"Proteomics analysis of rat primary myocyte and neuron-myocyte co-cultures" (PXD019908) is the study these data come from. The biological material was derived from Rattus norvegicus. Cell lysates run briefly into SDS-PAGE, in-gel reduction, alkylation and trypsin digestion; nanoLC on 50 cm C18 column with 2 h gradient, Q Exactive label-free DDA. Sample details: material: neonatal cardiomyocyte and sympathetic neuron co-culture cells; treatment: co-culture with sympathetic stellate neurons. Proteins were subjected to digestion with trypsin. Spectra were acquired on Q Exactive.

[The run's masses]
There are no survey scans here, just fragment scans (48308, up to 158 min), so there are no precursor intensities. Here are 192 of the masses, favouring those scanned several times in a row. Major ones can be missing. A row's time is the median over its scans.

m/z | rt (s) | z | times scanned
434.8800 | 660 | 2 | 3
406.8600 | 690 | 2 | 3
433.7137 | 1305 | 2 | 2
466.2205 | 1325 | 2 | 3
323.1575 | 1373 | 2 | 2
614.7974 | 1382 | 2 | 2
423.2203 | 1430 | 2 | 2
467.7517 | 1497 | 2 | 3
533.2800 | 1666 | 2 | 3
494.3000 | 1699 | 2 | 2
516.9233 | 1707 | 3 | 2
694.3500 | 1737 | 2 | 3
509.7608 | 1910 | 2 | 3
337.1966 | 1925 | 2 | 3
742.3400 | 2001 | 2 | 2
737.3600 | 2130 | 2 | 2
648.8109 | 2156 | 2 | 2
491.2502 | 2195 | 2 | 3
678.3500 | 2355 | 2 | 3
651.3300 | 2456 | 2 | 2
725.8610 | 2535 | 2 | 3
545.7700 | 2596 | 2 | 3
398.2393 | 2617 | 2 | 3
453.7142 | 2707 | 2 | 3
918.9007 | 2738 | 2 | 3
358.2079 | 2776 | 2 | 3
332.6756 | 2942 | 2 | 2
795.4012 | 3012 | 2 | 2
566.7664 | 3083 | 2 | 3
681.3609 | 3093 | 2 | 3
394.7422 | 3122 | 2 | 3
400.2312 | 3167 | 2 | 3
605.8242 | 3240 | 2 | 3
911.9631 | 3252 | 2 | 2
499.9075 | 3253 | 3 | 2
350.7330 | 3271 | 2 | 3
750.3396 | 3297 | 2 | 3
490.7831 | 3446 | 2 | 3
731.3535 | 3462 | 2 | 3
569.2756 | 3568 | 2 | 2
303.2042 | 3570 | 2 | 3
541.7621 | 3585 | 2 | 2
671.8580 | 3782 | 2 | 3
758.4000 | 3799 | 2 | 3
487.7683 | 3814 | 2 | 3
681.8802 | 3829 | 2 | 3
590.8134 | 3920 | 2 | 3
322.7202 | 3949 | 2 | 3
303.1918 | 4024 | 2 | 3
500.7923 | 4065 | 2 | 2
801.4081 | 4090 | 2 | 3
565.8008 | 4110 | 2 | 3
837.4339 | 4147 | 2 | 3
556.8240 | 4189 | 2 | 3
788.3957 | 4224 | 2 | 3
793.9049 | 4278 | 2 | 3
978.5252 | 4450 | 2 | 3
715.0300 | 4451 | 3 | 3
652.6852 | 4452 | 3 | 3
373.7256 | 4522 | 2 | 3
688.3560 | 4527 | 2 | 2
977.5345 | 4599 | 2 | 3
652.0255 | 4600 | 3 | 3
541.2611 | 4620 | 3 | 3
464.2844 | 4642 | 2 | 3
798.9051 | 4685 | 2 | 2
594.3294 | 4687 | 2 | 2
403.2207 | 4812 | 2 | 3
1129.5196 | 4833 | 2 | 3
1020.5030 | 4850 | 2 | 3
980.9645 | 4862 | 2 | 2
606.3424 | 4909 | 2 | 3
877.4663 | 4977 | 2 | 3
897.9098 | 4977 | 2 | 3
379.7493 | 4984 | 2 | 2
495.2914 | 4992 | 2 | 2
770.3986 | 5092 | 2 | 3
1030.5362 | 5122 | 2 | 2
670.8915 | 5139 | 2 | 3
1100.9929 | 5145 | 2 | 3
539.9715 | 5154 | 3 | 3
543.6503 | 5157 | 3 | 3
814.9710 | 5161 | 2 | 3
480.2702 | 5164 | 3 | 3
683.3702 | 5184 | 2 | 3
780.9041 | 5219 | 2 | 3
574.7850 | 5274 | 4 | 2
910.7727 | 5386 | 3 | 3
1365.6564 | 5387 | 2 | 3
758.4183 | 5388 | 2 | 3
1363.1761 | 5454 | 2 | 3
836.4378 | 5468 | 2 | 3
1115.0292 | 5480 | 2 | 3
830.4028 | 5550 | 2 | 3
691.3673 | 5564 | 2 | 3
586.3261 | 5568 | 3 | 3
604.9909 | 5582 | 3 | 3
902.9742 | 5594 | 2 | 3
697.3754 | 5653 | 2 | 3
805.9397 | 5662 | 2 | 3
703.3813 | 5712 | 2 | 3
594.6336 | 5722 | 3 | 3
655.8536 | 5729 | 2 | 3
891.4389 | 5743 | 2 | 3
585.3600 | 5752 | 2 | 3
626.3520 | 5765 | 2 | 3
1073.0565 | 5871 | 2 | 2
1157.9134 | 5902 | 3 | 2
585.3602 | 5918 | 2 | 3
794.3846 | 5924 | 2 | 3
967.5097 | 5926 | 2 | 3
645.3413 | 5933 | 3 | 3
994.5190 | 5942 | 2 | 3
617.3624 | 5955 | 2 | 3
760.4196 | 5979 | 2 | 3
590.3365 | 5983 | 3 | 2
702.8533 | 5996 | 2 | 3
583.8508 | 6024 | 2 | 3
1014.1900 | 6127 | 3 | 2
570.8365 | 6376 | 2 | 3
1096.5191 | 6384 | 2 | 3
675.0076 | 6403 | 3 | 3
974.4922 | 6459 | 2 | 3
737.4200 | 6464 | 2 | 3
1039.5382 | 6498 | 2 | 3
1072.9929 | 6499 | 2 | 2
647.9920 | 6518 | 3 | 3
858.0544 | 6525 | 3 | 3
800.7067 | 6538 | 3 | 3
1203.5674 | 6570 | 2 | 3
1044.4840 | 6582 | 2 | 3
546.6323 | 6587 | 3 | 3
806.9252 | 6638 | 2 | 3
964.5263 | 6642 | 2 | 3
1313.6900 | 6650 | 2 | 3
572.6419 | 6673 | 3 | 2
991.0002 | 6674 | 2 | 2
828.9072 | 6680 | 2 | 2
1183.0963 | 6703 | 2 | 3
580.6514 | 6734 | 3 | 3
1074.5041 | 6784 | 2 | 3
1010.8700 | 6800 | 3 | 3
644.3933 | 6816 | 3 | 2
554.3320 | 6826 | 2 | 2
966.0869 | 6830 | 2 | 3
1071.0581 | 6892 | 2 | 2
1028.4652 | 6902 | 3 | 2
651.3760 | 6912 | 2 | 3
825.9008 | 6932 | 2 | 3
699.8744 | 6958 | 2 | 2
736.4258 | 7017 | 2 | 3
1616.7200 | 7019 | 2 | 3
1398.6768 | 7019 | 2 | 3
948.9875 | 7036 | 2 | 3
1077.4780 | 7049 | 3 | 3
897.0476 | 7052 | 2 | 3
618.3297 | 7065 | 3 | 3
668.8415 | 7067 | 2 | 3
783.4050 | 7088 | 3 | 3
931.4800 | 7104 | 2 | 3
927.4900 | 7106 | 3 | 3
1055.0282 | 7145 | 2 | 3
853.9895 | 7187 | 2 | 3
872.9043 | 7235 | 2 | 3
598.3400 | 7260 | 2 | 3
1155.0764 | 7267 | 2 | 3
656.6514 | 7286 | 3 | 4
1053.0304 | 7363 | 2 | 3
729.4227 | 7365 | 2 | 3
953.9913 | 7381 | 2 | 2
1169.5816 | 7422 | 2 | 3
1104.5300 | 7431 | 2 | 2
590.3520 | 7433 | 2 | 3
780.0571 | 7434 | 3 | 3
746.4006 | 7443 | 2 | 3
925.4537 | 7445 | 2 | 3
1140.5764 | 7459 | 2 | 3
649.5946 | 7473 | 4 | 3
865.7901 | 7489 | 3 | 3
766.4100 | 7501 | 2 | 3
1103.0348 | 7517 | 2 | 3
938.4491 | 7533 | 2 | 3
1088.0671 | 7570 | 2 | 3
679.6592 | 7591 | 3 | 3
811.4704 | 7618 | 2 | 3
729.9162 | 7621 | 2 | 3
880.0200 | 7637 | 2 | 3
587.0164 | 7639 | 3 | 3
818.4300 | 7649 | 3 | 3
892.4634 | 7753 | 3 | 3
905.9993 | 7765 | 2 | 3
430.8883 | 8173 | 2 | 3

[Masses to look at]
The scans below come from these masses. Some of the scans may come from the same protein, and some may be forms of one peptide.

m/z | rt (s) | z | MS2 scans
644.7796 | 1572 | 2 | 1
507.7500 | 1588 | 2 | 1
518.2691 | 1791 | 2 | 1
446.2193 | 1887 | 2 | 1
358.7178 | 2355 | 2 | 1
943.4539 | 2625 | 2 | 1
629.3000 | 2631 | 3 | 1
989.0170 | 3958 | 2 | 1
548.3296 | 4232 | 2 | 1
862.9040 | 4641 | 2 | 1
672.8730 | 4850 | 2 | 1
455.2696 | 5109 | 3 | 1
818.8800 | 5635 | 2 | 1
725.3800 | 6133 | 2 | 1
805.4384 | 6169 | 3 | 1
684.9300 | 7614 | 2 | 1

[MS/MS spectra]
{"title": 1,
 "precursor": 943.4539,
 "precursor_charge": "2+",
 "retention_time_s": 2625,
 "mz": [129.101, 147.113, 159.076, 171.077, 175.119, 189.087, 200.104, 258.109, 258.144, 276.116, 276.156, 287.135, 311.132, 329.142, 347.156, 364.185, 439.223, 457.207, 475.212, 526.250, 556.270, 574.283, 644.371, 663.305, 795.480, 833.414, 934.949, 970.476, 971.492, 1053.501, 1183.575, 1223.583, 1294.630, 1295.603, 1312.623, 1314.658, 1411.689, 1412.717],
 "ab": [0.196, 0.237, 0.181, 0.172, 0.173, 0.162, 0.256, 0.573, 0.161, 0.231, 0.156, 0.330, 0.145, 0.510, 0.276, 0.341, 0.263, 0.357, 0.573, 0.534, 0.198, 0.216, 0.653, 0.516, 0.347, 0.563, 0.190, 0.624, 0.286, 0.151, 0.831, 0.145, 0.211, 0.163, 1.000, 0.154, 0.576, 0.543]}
ID: TSSAQVEGGVHGLHSYEK
Estimated confidence: 99%
Source protein: Inosine-5'-monophosphate dehydrogenase 2 (Impdh2, E9PU28)
Interpreted peaks: 1312.623 [y12], 1183.575 [y11], 970.476 [y8], 1411.689 [y13], 475.212 [b5], 258.109 [b3-H2O], 833.414 [y7], 526.250 [y4], 663.305 [y5], 329.142 [b4-H2O], 457.207 [b5-H2O], 287.135 [int SAQ], 347.156 [b4], 439.223 [y3], 200.104 [int AQ], 147.113 [y1], 276.116 [b3], 574.283 [b6], 1294.630 [y12-H2O], 556.270 [b6-H2O], 129.101 [y1-H2O], 934.949 [precursor-NH3++], 159.076 [int SA], 171.077 [b2-H2O], 1295.603 [y12-NH3], 189.087 [b2], 258.144 [y2-H2O], 276.156 [y2], 1053.501 [b11], 1223.583 [b13]

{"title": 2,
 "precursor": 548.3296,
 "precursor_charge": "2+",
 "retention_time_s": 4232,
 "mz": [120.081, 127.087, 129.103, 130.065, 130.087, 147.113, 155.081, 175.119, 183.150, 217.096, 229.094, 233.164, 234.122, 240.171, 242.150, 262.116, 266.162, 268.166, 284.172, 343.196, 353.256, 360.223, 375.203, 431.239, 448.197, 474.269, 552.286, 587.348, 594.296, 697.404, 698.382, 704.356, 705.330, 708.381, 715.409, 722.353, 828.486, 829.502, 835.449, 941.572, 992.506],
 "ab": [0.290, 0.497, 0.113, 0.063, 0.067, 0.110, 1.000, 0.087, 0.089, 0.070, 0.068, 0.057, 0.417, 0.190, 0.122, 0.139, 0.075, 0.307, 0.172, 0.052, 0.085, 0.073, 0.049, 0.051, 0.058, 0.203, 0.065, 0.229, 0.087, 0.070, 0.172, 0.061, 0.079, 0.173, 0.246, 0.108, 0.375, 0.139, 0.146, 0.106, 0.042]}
ID: GPILQLNNVK
Estimated confidence: 99%
Source protein: Cell surface glycoprotein MUC18 (Mcam, Q9EPF2)
Interpreted peaks: 155.081 [b2], 127.087 [a2], 828.486 [y7], 268.166 [b3], 715.409 [y6], 587.348 [y5], 474.269 [y4], 240.171 [a3], 698.382 [y6-NH3], 242.150 [int LQ], 129.103 [y1-H2O], 147.113 [y1], 941.572 [y8], 360.223 [y3], 229.094 [int NN], 130.087 [y1-NH3], 343.196 [y3-NH3]

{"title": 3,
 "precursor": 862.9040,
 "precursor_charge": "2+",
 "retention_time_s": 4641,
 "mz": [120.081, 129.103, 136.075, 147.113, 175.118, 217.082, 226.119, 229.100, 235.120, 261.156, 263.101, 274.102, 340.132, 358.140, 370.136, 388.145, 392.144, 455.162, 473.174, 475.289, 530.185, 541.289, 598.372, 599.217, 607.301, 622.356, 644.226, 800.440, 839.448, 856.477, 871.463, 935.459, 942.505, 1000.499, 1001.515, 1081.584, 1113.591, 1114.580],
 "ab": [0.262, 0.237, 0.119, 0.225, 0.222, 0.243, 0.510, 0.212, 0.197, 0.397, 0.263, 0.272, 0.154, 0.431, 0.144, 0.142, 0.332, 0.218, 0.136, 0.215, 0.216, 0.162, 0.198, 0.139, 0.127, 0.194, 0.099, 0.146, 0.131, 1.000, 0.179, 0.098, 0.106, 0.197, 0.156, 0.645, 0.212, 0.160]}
ID: C(+39.99)LTDGNPQPHFTINK
Estimated confidence: 70%
Source protein: Cell surface glycoprotein MUC18 (Mcam, Q9EPF2), if the peptide is right
Interpreted peaks: 856.477 [y7], 1081.584 [y9], 226.119 [int PQ], 358.140 [b3], 261.156 [y2], 274.102 [int TDG], 120.081 [immonium F], 217.082 [int TD], 129.103 [y1-H2O], 147.113 [y1], 455.162 [b4-H2O], 530.185 [b5], 475.289 [y4], 229.100 [a2], 235.120 [int PH], 622.356 [y5], 541.289 [y9++], 340.132 [b3-H2O], 388.145 [int TDGN], 473.174 [b4], 839.448 [y7-NH3], 607.301 [int PQPHF], 644.226 [b6]

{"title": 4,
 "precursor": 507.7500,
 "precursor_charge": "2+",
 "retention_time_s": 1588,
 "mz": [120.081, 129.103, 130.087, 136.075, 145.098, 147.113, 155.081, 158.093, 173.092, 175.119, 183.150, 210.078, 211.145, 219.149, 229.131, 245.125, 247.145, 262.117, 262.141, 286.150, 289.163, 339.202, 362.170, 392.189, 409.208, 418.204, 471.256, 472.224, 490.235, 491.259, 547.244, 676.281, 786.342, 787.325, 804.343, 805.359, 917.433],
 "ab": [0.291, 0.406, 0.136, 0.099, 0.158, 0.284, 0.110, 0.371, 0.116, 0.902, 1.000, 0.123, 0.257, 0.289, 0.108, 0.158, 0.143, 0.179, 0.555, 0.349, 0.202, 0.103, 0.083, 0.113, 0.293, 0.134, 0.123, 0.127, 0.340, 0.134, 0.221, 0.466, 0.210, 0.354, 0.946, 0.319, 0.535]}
ID: PLQEEENR
Estimated confidence: 90%
Source protein: Cell surface glycoprotein MUC18 (Mcam, Q9EPF2)
Interpreted peaks: 183.150 [a2], 804.343 [y6], 175.119 [y1], 917.433 [y7], 676.281 [y5], 158.093 [y1-NH3], 787.325 [y6-NH3], 211.145 [b2], 547.244 [y4], 786.342 [y6-H2O], 289.163 [y2], 418.204 [y3], 339.202 [b3]

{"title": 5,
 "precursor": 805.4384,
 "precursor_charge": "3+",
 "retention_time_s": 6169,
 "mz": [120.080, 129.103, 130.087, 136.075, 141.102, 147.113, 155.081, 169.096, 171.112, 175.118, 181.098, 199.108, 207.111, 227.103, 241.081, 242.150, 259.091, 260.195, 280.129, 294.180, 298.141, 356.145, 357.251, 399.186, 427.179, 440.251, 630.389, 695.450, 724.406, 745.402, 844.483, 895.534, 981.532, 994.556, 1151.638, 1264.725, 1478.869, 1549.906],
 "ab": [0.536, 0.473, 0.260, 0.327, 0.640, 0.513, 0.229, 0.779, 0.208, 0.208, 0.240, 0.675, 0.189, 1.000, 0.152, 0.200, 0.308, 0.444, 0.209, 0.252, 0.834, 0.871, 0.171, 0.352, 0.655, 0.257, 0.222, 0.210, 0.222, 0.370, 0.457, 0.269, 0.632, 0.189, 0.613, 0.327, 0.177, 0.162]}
ID: APEEPTIQANVLGIHVDIQELK
Estimated confidence: 99%
Source protein: Cell surface glycoprotein MUC18 (Mcam, Q9EPF2)
Interpreted peaks: 227.103 [int PE], 356.145 [int PEE], 298.141 [b3], 169.096 [b2], 199.108 [int PT], 427.179 [b4], 141.102 [a2], 981.532 [y8], 1151.638 [y10], 147.113 [y1], 129.103 [y1-H2O], 844.483 [y7], 260.195 [y2], 745.402 [y6], 399.186 [a4], 1264.725 [y11], 259.091 [int EE], 130.087 [y1-NH3], 440.251 [int PTIQ], 181.098 [int PT-H2O], 630.389 [y5], 280.129 [b3-H2O], 171.112 [int LG], 242.150 [int IQ], 994.556 [y18++], 241.081 [int EE-H2O]

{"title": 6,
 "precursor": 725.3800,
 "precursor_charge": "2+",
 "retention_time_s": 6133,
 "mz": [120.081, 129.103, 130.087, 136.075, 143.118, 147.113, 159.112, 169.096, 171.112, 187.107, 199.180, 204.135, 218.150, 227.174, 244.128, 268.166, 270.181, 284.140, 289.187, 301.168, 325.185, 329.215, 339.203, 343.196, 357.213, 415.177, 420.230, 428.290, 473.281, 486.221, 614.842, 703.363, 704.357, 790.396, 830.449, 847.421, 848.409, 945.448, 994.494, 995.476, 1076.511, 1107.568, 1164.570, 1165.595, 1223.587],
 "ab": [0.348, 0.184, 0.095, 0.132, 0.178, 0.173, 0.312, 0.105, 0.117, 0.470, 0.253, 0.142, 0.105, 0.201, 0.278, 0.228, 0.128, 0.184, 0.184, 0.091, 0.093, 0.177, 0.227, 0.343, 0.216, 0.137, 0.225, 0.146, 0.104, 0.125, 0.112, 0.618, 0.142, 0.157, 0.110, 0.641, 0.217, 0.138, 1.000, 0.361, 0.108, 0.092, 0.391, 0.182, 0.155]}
ID: VSVGIFGSPWMAAK
Estimated confidence: 99%
Source protein: Cell surface glycoprotein MUC18 (Mcam, Q9EPF2)
Interpreted peaks: 994.494 [y9], 847.421 [y8], 703.363 [y6], 187.107 [b2], 1164.570 [y11], 120.081 [immonium F], 343.196 [b4], 159.112 [a2], 244.128 [int SVG], 268.166 [b3-H2O], 420.230 [y4], 357.213 [int SVGI], 129.103 [y1-H2O], 289.187 [y3], 284.140 [int PW], 143.118 [int GI-CO], 147.113 [y1], 790.396 [y7], 270.181 [int VGI], 486.221 [int PWMA], 171.112 [int GI], 169.096 [b2-H2O], 218.150 [y2], 130.087 [y1-NH3], 325.185 [b4-H2O], 1107.568 [y10]

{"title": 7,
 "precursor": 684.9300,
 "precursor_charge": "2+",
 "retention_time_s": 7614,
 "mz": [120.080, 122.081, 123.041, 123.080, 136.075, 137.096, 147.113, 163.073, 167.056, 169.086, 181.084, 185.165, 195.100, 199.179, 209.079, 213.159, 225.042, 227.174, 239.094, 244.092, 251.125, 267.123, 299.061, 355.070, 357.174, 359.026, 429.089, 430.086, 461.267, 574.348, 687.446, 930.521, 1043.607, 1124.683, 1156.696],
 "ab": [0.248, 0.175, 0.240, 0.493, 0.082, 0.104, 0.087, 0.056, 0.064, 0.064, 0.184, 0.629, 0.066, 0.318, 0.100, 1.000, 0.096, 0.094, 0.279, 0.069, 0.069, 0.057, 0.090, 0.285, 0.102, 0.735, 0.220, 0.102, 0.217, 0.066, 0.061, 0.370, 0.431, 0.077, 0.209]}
ID: VLILDQLLNSIK
Estimated confidence: 90%
Source protein: HEAT repeat containing 5A (Heatr5a, A0ABK0LG41)
Interpreted peaks: 213.159 [b2], 185.165 [a2], 1043.607 [y9], 930.521 [y8], 199.179 [int LI-CO], 461.267 [y4], 1156.696 [y10], 357.174 [int LDQ], 227.174 [int LI], 147.113 [y1], 244.092 [int DQ], 574.348 [y5], 687.446 [y6]

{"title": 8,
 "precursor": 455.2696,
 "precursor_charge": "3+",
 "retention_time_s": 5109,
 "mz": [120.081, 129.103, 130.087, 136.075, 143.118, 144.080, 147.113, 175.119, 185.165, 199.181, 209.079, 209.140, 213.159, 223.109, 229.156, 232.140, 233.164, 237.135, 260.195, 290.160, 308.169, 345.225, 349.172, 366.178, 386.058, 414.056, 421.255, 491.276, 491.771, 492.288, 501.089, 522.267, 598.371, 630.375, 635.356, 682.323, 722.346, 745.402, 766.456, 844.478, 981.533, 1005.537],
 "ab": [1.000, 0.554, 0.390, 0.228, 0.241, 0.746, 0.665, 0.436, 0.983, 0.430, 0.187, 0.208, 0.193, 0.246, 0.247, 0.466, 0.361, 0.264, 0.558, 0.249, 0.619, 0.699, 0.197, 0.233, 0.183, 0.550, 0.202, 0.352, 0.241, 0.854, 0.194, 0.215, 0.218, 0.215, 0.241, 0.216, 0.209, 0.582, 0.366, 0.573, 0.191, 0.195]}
Compared with scan 5, this peptide measures about 1050.51 Da lighter. The peaks in common include scan 5's y1, y2, y5, y6, y7 and y8.
ID: VLGIHVDIQELK
Estimated confidence: 99%
Source protein: Cell surface glycoprotein MUC18 (Mcam, Q9EPF2)
Interpreted peaks: 185.165 [a2], 147.113 [y1], 308.169 [int GIH], 745.402 [y6], 844.478 [y7], 260.195 [y2], 129.103 [y1-H2O], 130.087 [y1-NH3], 491.276 [y8++], 630.375 [y5], 421.255 [int LGIH], 213.159 [b2], 981.533 [y8]

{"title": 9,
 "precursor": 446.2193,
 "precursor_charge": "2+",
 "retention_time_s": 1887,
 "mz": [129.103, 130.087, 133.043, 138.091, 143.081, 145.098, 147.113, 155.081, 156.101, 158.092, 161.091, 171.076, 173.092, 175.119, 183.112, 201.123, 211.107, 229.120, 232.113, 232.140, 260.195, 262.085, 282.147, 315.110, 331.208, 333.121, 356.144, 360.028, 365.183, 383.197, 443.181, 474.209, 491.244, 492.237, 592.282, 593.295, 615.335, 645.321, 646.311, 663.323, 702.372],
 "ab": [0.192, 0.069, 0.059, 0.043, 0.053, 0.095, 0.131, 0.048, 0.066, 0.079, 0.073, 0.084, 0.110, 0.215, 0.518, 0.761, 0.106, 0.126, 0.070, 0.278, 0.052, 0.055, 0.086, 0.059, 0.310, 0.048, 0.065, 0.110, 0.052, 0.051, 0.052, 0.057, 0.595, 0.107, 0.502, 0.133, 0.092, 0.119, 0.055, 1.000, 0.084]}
ID: EVATC(+57.02)VGR
Estimated confidence: 99%
Source protein: Cell surface glycoprotein MUC18 (Mcam, Q9EPF2)
Interpreted peaks: 663.323 [y6], 201.123 [a2], 491.244 [y4], 592.282 [y5], 331.208 [y3], 232.140 [y2], 175.119 [y1], 229.120 [b2], 173.092 [int AT], 211.107 [b2-H2O], 145.098 [int AT-CO], 282.147 [b3-H2O], 158.092 [y1-NH3], 315.110 [int ATC(+57.02)-H2O], 133.043 [immonium C(cam)], 474.209 [y4-NH3], 262.085 [int TC(+57.02)], 155.081 [int AT-H2O], 333.121 [int ATC(+57.02)]

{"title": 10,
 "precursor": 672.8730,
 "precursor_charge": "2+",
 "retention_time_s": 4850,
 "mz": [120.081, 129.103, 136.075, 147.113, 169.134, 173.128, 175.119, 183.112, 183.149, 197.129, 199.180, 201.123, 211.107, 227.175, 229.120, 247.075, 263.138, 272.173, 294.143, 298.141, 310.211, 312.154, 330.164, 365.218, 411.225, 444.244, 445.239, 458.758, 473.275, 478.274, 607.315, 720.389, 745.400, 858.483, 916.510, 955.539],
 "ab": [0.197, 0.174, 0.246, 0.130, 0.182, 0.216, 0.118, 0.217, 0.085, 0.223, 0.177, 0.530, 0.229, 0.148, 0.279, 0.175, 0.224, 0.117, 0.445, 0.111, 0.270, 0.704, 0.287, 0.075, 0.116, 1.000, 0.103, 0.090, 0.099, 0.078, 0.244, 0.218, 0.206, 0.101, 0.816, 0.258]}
ID: EVTVPVLYPAEK
Estimated confidence: 99%
Source protein: Cell surface glycoprotein MUC18 (Mcam, Q9EPF2)
Interpreted peaks: 444.244 [y4], 916.510 [y8], 312.154 [b3-H2O], 201.123 [a2], 330.164 [b3], 229.120 [b2], 310.211 [int PVL], 136.075 [immonium Y], 211.107 [b2-H2O], 197.129 [int VP], 720.389 [y6], 169.134 [int VP-CO], 129.103 [y1-H2O], 147.113 [y1], 411.225 [b4-H2O], 298.141 [int PAE], 473.275 [int PVLY], 458.758 [y8++]

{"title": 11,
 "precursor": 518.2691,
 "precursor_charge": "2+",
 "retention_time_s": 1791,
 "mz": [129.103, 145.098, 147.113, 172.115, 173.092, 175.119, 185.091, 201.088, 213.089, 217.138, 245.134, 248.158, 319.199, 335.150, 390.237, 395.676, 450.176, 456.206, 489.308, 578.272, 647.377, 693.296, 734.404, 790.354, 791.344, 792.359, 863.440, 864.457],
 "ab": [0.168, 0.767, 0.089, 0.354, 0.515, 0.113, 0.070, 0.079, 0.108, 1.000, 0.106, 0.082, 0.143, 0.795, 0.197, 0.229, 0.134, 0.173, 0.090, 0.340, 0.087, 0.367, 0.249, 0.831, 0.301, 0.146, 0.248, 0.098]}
ID: TAESSAVAATK
Estimated confidence: 99%
Source protein: NADH dehydrogenase [ubiquinone] 1 alpha subcomplex subunit 7 (Ndufa7, F7FE81)
Interpreted peaks: 145.098 [a2], 173.092 [b2], 734.404 [y8], 863.440 [y9], 390.237 [y4], 129.103 [y1-H2O], 319.199 [y3], 489.308 [y5], 147.113 [y1], 647.377 [y7], 248.158 [y2]
Probable second peptide in the scan: MLPDKDC(+57.02)R [z=2] - 175.119 [y1], 245.134 [b2], 335.150 [y2], 450.176 [y3], 578.272 [y4], 693.296 [y5], 790.354 [y6]

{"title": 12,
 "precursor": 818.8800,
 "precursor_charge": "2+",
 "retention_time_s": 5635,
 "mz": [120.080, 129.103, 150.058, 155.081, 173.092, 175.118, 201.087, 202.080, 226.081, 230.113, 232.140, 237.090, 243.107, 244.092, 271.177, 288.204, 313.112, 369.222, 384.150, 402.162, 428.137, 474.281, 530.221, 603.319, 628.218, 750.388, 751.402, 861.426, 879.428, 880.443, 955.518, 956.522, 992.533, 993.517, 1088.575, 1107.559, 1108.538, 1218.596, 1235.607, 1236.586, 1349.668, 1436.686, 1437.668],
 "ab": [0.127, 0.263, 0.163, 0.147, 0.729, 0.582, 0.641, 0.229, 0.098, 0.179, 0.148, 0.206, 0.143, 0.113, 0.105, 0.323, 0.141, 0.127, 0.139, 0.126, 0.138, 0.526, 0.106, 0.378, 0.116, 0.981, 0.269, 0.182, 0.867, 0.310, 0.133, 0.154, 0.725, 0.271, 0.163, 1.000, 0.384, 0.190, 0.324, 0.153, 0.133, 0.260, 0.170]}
ID: AESNQDLEFEWLR
Estimated confidence: 99%
Source protein: Cell surface glycoprotein MUC18 (Mcam, Q9EPF2)
Interpreted peaks: 1107.559 [y8], 750.388 [y5], 879.428 [y6], 173.092 [a2], 992.533 [y7], 201.087 [b2], 175.118 [y1], 474.281 [y3], 603.319 [y4], 1235.607 [y9], 288.204 [y2], 1436.686 [y11], 202.080 [int SN], 1218.596 [y9-NH3], 861.426 [y6-H2O], 243.107 [int NQ], 384.150 [b4-H2O], 1349.668 [y10], 120.080 [immonium F], 402.162 [b4], 628.218 [b6-NH3], 244.092 [int QD], 530.221 [b5], 271.177 [y2-NH3]

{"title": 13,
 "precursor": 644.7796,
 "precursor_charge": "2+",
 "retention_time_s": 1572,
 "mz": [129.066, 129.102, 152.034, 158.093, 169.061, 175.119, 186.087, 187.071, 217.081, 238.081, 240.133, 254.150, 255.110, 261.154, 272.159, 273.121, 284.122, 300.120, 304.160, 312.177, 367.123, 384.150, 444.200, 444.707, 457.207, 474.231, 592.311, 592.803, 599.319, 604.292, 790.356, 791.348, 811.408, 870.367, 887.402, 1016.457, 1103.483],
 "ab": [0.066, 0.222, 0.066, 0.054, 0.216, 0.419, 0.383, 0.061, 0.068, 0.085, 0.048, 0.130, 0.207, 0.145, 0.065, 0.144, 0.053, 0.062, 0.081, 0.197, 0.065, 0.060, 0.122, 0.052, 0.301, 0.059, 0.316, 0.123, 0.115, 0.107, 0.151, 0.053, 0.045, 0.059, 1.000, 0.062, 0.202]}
ID: GQSEPGEYEHR
Estimated confidence: 99%
Source protein: Cell surface glycoprotein MUC18 (Mcam, Q9EPF2)
Interpreted peaks: 887.402 [y7], 175.119 [y1], 186.087 [b2], 169.061 [b2-NH3], 255.110 [b3-H2O], 1103.483 [y9], 312.177 [y2], 790.356 [y6], 273.121 [b3], 444.200 [y7++], 604.292 [y4], 217.081 [int SE], 1016.457 [y8], 187.071 [int GE], 384.150 [b4-H2O], 870.367 [y7-NH3], 158.093 [a2]

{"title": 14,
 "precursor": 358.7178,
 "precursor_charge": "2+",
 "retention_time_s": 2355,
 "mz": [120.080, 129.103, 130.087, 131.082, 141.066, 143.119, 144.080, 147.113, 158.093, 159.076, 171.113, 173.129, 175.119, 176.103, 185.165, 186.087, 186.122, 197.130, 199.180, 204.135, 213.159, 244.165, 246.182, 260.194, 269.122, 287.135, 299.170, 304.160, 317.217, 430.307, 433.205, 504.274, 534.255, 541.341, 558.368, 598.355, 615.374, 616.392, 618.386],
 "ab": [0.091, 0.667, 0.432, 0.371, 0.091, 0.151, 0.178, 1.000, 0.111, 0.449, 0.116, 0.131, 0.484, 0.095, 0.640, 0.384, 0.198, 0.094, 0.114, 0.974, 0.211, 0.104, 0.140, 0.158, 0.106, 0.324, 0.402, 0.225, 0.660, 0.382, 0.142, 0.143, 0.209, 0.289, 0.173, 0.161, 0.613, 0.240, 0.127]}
ID: TGQLLGK
Estimated confidence: 99%
Source protein: Cell surface glycoprotein MUC18 (Mcam, Q9EPF2)
Interpreted peaks: 147.113 [y1], 204.135 [y2], 129.103 [y1-H2O], 317.217 [y3], 615.374 [y6], 159.076 [b2], 130.087 [y1-NH3], 299.170 [int GQL], 186.087 [int GQ], 430.307 [y4], 131.082 [a2], 287.135 [b3], 541.341 [y5-NH3], 186.122 [y2-H2O], 558.368 [y5], 598.355 [y6-NH3], 143.119 [int LG-CO], 171.113 [int LG], 158.093 [int GQ-CO], 269.122 [b3-H2O], 141.066 [b2-H2O]

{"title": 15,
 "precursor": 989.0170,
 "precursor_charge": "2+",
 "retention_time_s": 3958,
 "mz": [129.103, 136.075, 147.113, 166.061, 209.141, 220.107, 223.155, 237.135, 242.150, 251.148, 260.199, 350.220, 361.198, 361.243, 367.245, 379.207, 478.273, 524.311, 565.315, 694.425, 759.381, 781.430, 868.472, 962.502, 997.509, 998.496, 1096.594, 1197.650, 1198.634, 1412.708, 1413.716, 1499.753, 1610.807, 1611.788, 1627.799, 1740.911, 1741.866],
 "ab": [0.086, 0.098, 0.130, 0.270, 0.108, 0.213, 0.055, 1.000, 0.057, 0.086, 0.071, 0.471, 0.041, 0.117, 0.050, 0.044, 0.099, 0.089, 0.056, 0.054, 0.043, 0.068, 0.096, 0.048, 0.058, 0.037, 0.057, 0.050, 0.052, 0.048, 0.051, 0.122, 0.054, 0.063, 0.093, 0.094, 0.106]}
ID: VHIQSSQTVESSGLYTLK
Estimated confidence: 99%
Source protein: Cell surface glycoprotein MUC18 (Mcam, Q9EPF2)
Interpreted peaks: 237.135 [b2], 350.220 [b3], 147.113 [y1], 1499.753 [y14], 361.243 [y3], 209.141 [a2], 478.273 [b4], 136.075 [immonium Y], 868.472 [y8], 1740.911 [y16], 1627.799 [y15], 524.311 [y4], 129.103 [y1-H2O], 260.199 [y2], 781.430 [y7], 997.509 [y9], 1096.594 [y10], 242.150 [int IQ], 565.315 [b5], 694.425 [y6], 1610.807 [y15-NH3], 1413.716 [y13 M+1], 1197.650 [y11], 962.502 [b9-H2O], 1412.708 [y13]

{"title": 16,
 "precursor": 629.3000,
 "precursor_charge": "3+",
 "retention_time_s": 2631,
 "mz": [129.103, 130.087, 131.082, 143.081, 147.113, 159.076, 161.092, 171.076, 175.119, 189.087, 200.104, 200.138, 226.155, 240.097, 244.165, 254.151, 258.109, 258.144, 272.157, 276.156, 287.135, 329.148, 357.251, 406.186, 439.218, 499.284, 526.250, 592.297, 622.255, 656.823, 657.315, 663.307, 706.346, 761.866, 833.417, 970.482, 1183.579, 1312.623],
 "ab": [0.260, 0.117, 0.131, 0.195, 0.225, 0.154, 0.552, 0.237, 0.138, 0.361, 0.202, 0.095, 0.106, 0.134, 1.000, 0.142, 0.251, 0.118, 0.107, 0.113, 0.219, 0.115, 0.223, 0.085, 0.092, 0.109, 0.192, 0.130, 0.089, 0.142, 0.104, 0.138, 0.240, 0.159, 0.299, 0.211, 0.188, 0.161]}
Same neutral mass as scan 1, at another charge and at about the same time. Shared peaks include that scan's y2, y3, y4, y5, y7, y8, y11 and y12.
ID: TSSAQVEGGVHGLHSYEK
Estimated confidence: 90%
Source protein: Inosine-5'-monophosphate dehydrogenase 2 (Impdh2, E9PU28)
Interpreted peaks: 161.092 [a2], 189.087 [b2], 833.417 [y7], 129.103 [y1-H2O], 258.109 [b3-H2O], 706.346 [y13++], 171.076 [b2-H2O], 147.113 [y1], 287.135 [int SAQ], 970.482 [y8], 200.104 [int AQ], 526.250 [y4], 1183.579 [y11], 1312.623 [y12], 761.866 [y14-NH3++], 159.076 [int SA], 656.823 [y12++], 663.307 [y5], 131.082 [int SA-CO], 592.297 [y11++], 258.144 [y2-H2O], 130.087 [y1-NH3], 329.148 [b4-H2O], 276.156 [y2], 439.218 [y3]

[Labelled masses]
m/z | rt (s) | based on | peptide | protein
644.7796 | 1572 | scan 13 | GQSEPGEYEHR | Mcam
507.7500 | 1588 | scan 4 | PLQEEENR | Mcam
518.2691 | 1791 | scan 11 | TAESSAVAATK | Ndufa7
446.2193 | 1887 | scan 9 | EVATC(+57.02)VGR | Mcam
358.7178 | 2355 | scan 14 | TGQLLGK | Mcam
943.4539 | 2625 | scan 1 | TSSAQVEGGVHGLHSYEK | Impdh2
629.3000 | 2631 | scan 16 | TSSAQVEGGVHGLHSYEK | Impdh2
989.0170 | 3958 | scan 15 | VHIQSSQTVESSGLYTLK | Mcam
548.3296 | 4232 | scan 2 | GPILQLNNVK | Mcam
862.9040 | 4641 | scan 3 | C(+39.99)LTDGNPQPHFTINK (uncertain) | Mcam, if the peptide is right
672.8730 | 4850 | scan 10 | EVTVPVLYPAEK | Mcam
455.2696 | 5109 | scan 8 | VLGIHVDIQELK | Mcam
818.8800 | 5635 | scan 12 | AESNQDLEFEWLR | Mcam
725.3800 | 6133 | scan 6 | VSVGIFGSPWMAAK | Mcam
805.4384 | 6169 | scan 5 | APEEPTIQANVLGIHVDIQELK | Mcam
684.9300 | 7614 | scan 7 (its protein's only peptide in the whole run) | VLILDQLLNSIK | Heatr5a (rests on one peptide)

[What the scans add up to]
- Scans 2, 4, 5, 6, 8, 9, 10, 12, 13, 14 and 15: 11 peptides of Cell surface glycoprotein MUC18 (Mcam, Q9EPF2). These scans cover residues 83-93, 137-166, 182-207, 242-253, 369-381, 384-400 and 425-438 of its 648 residues. Scan 3 may belong here too.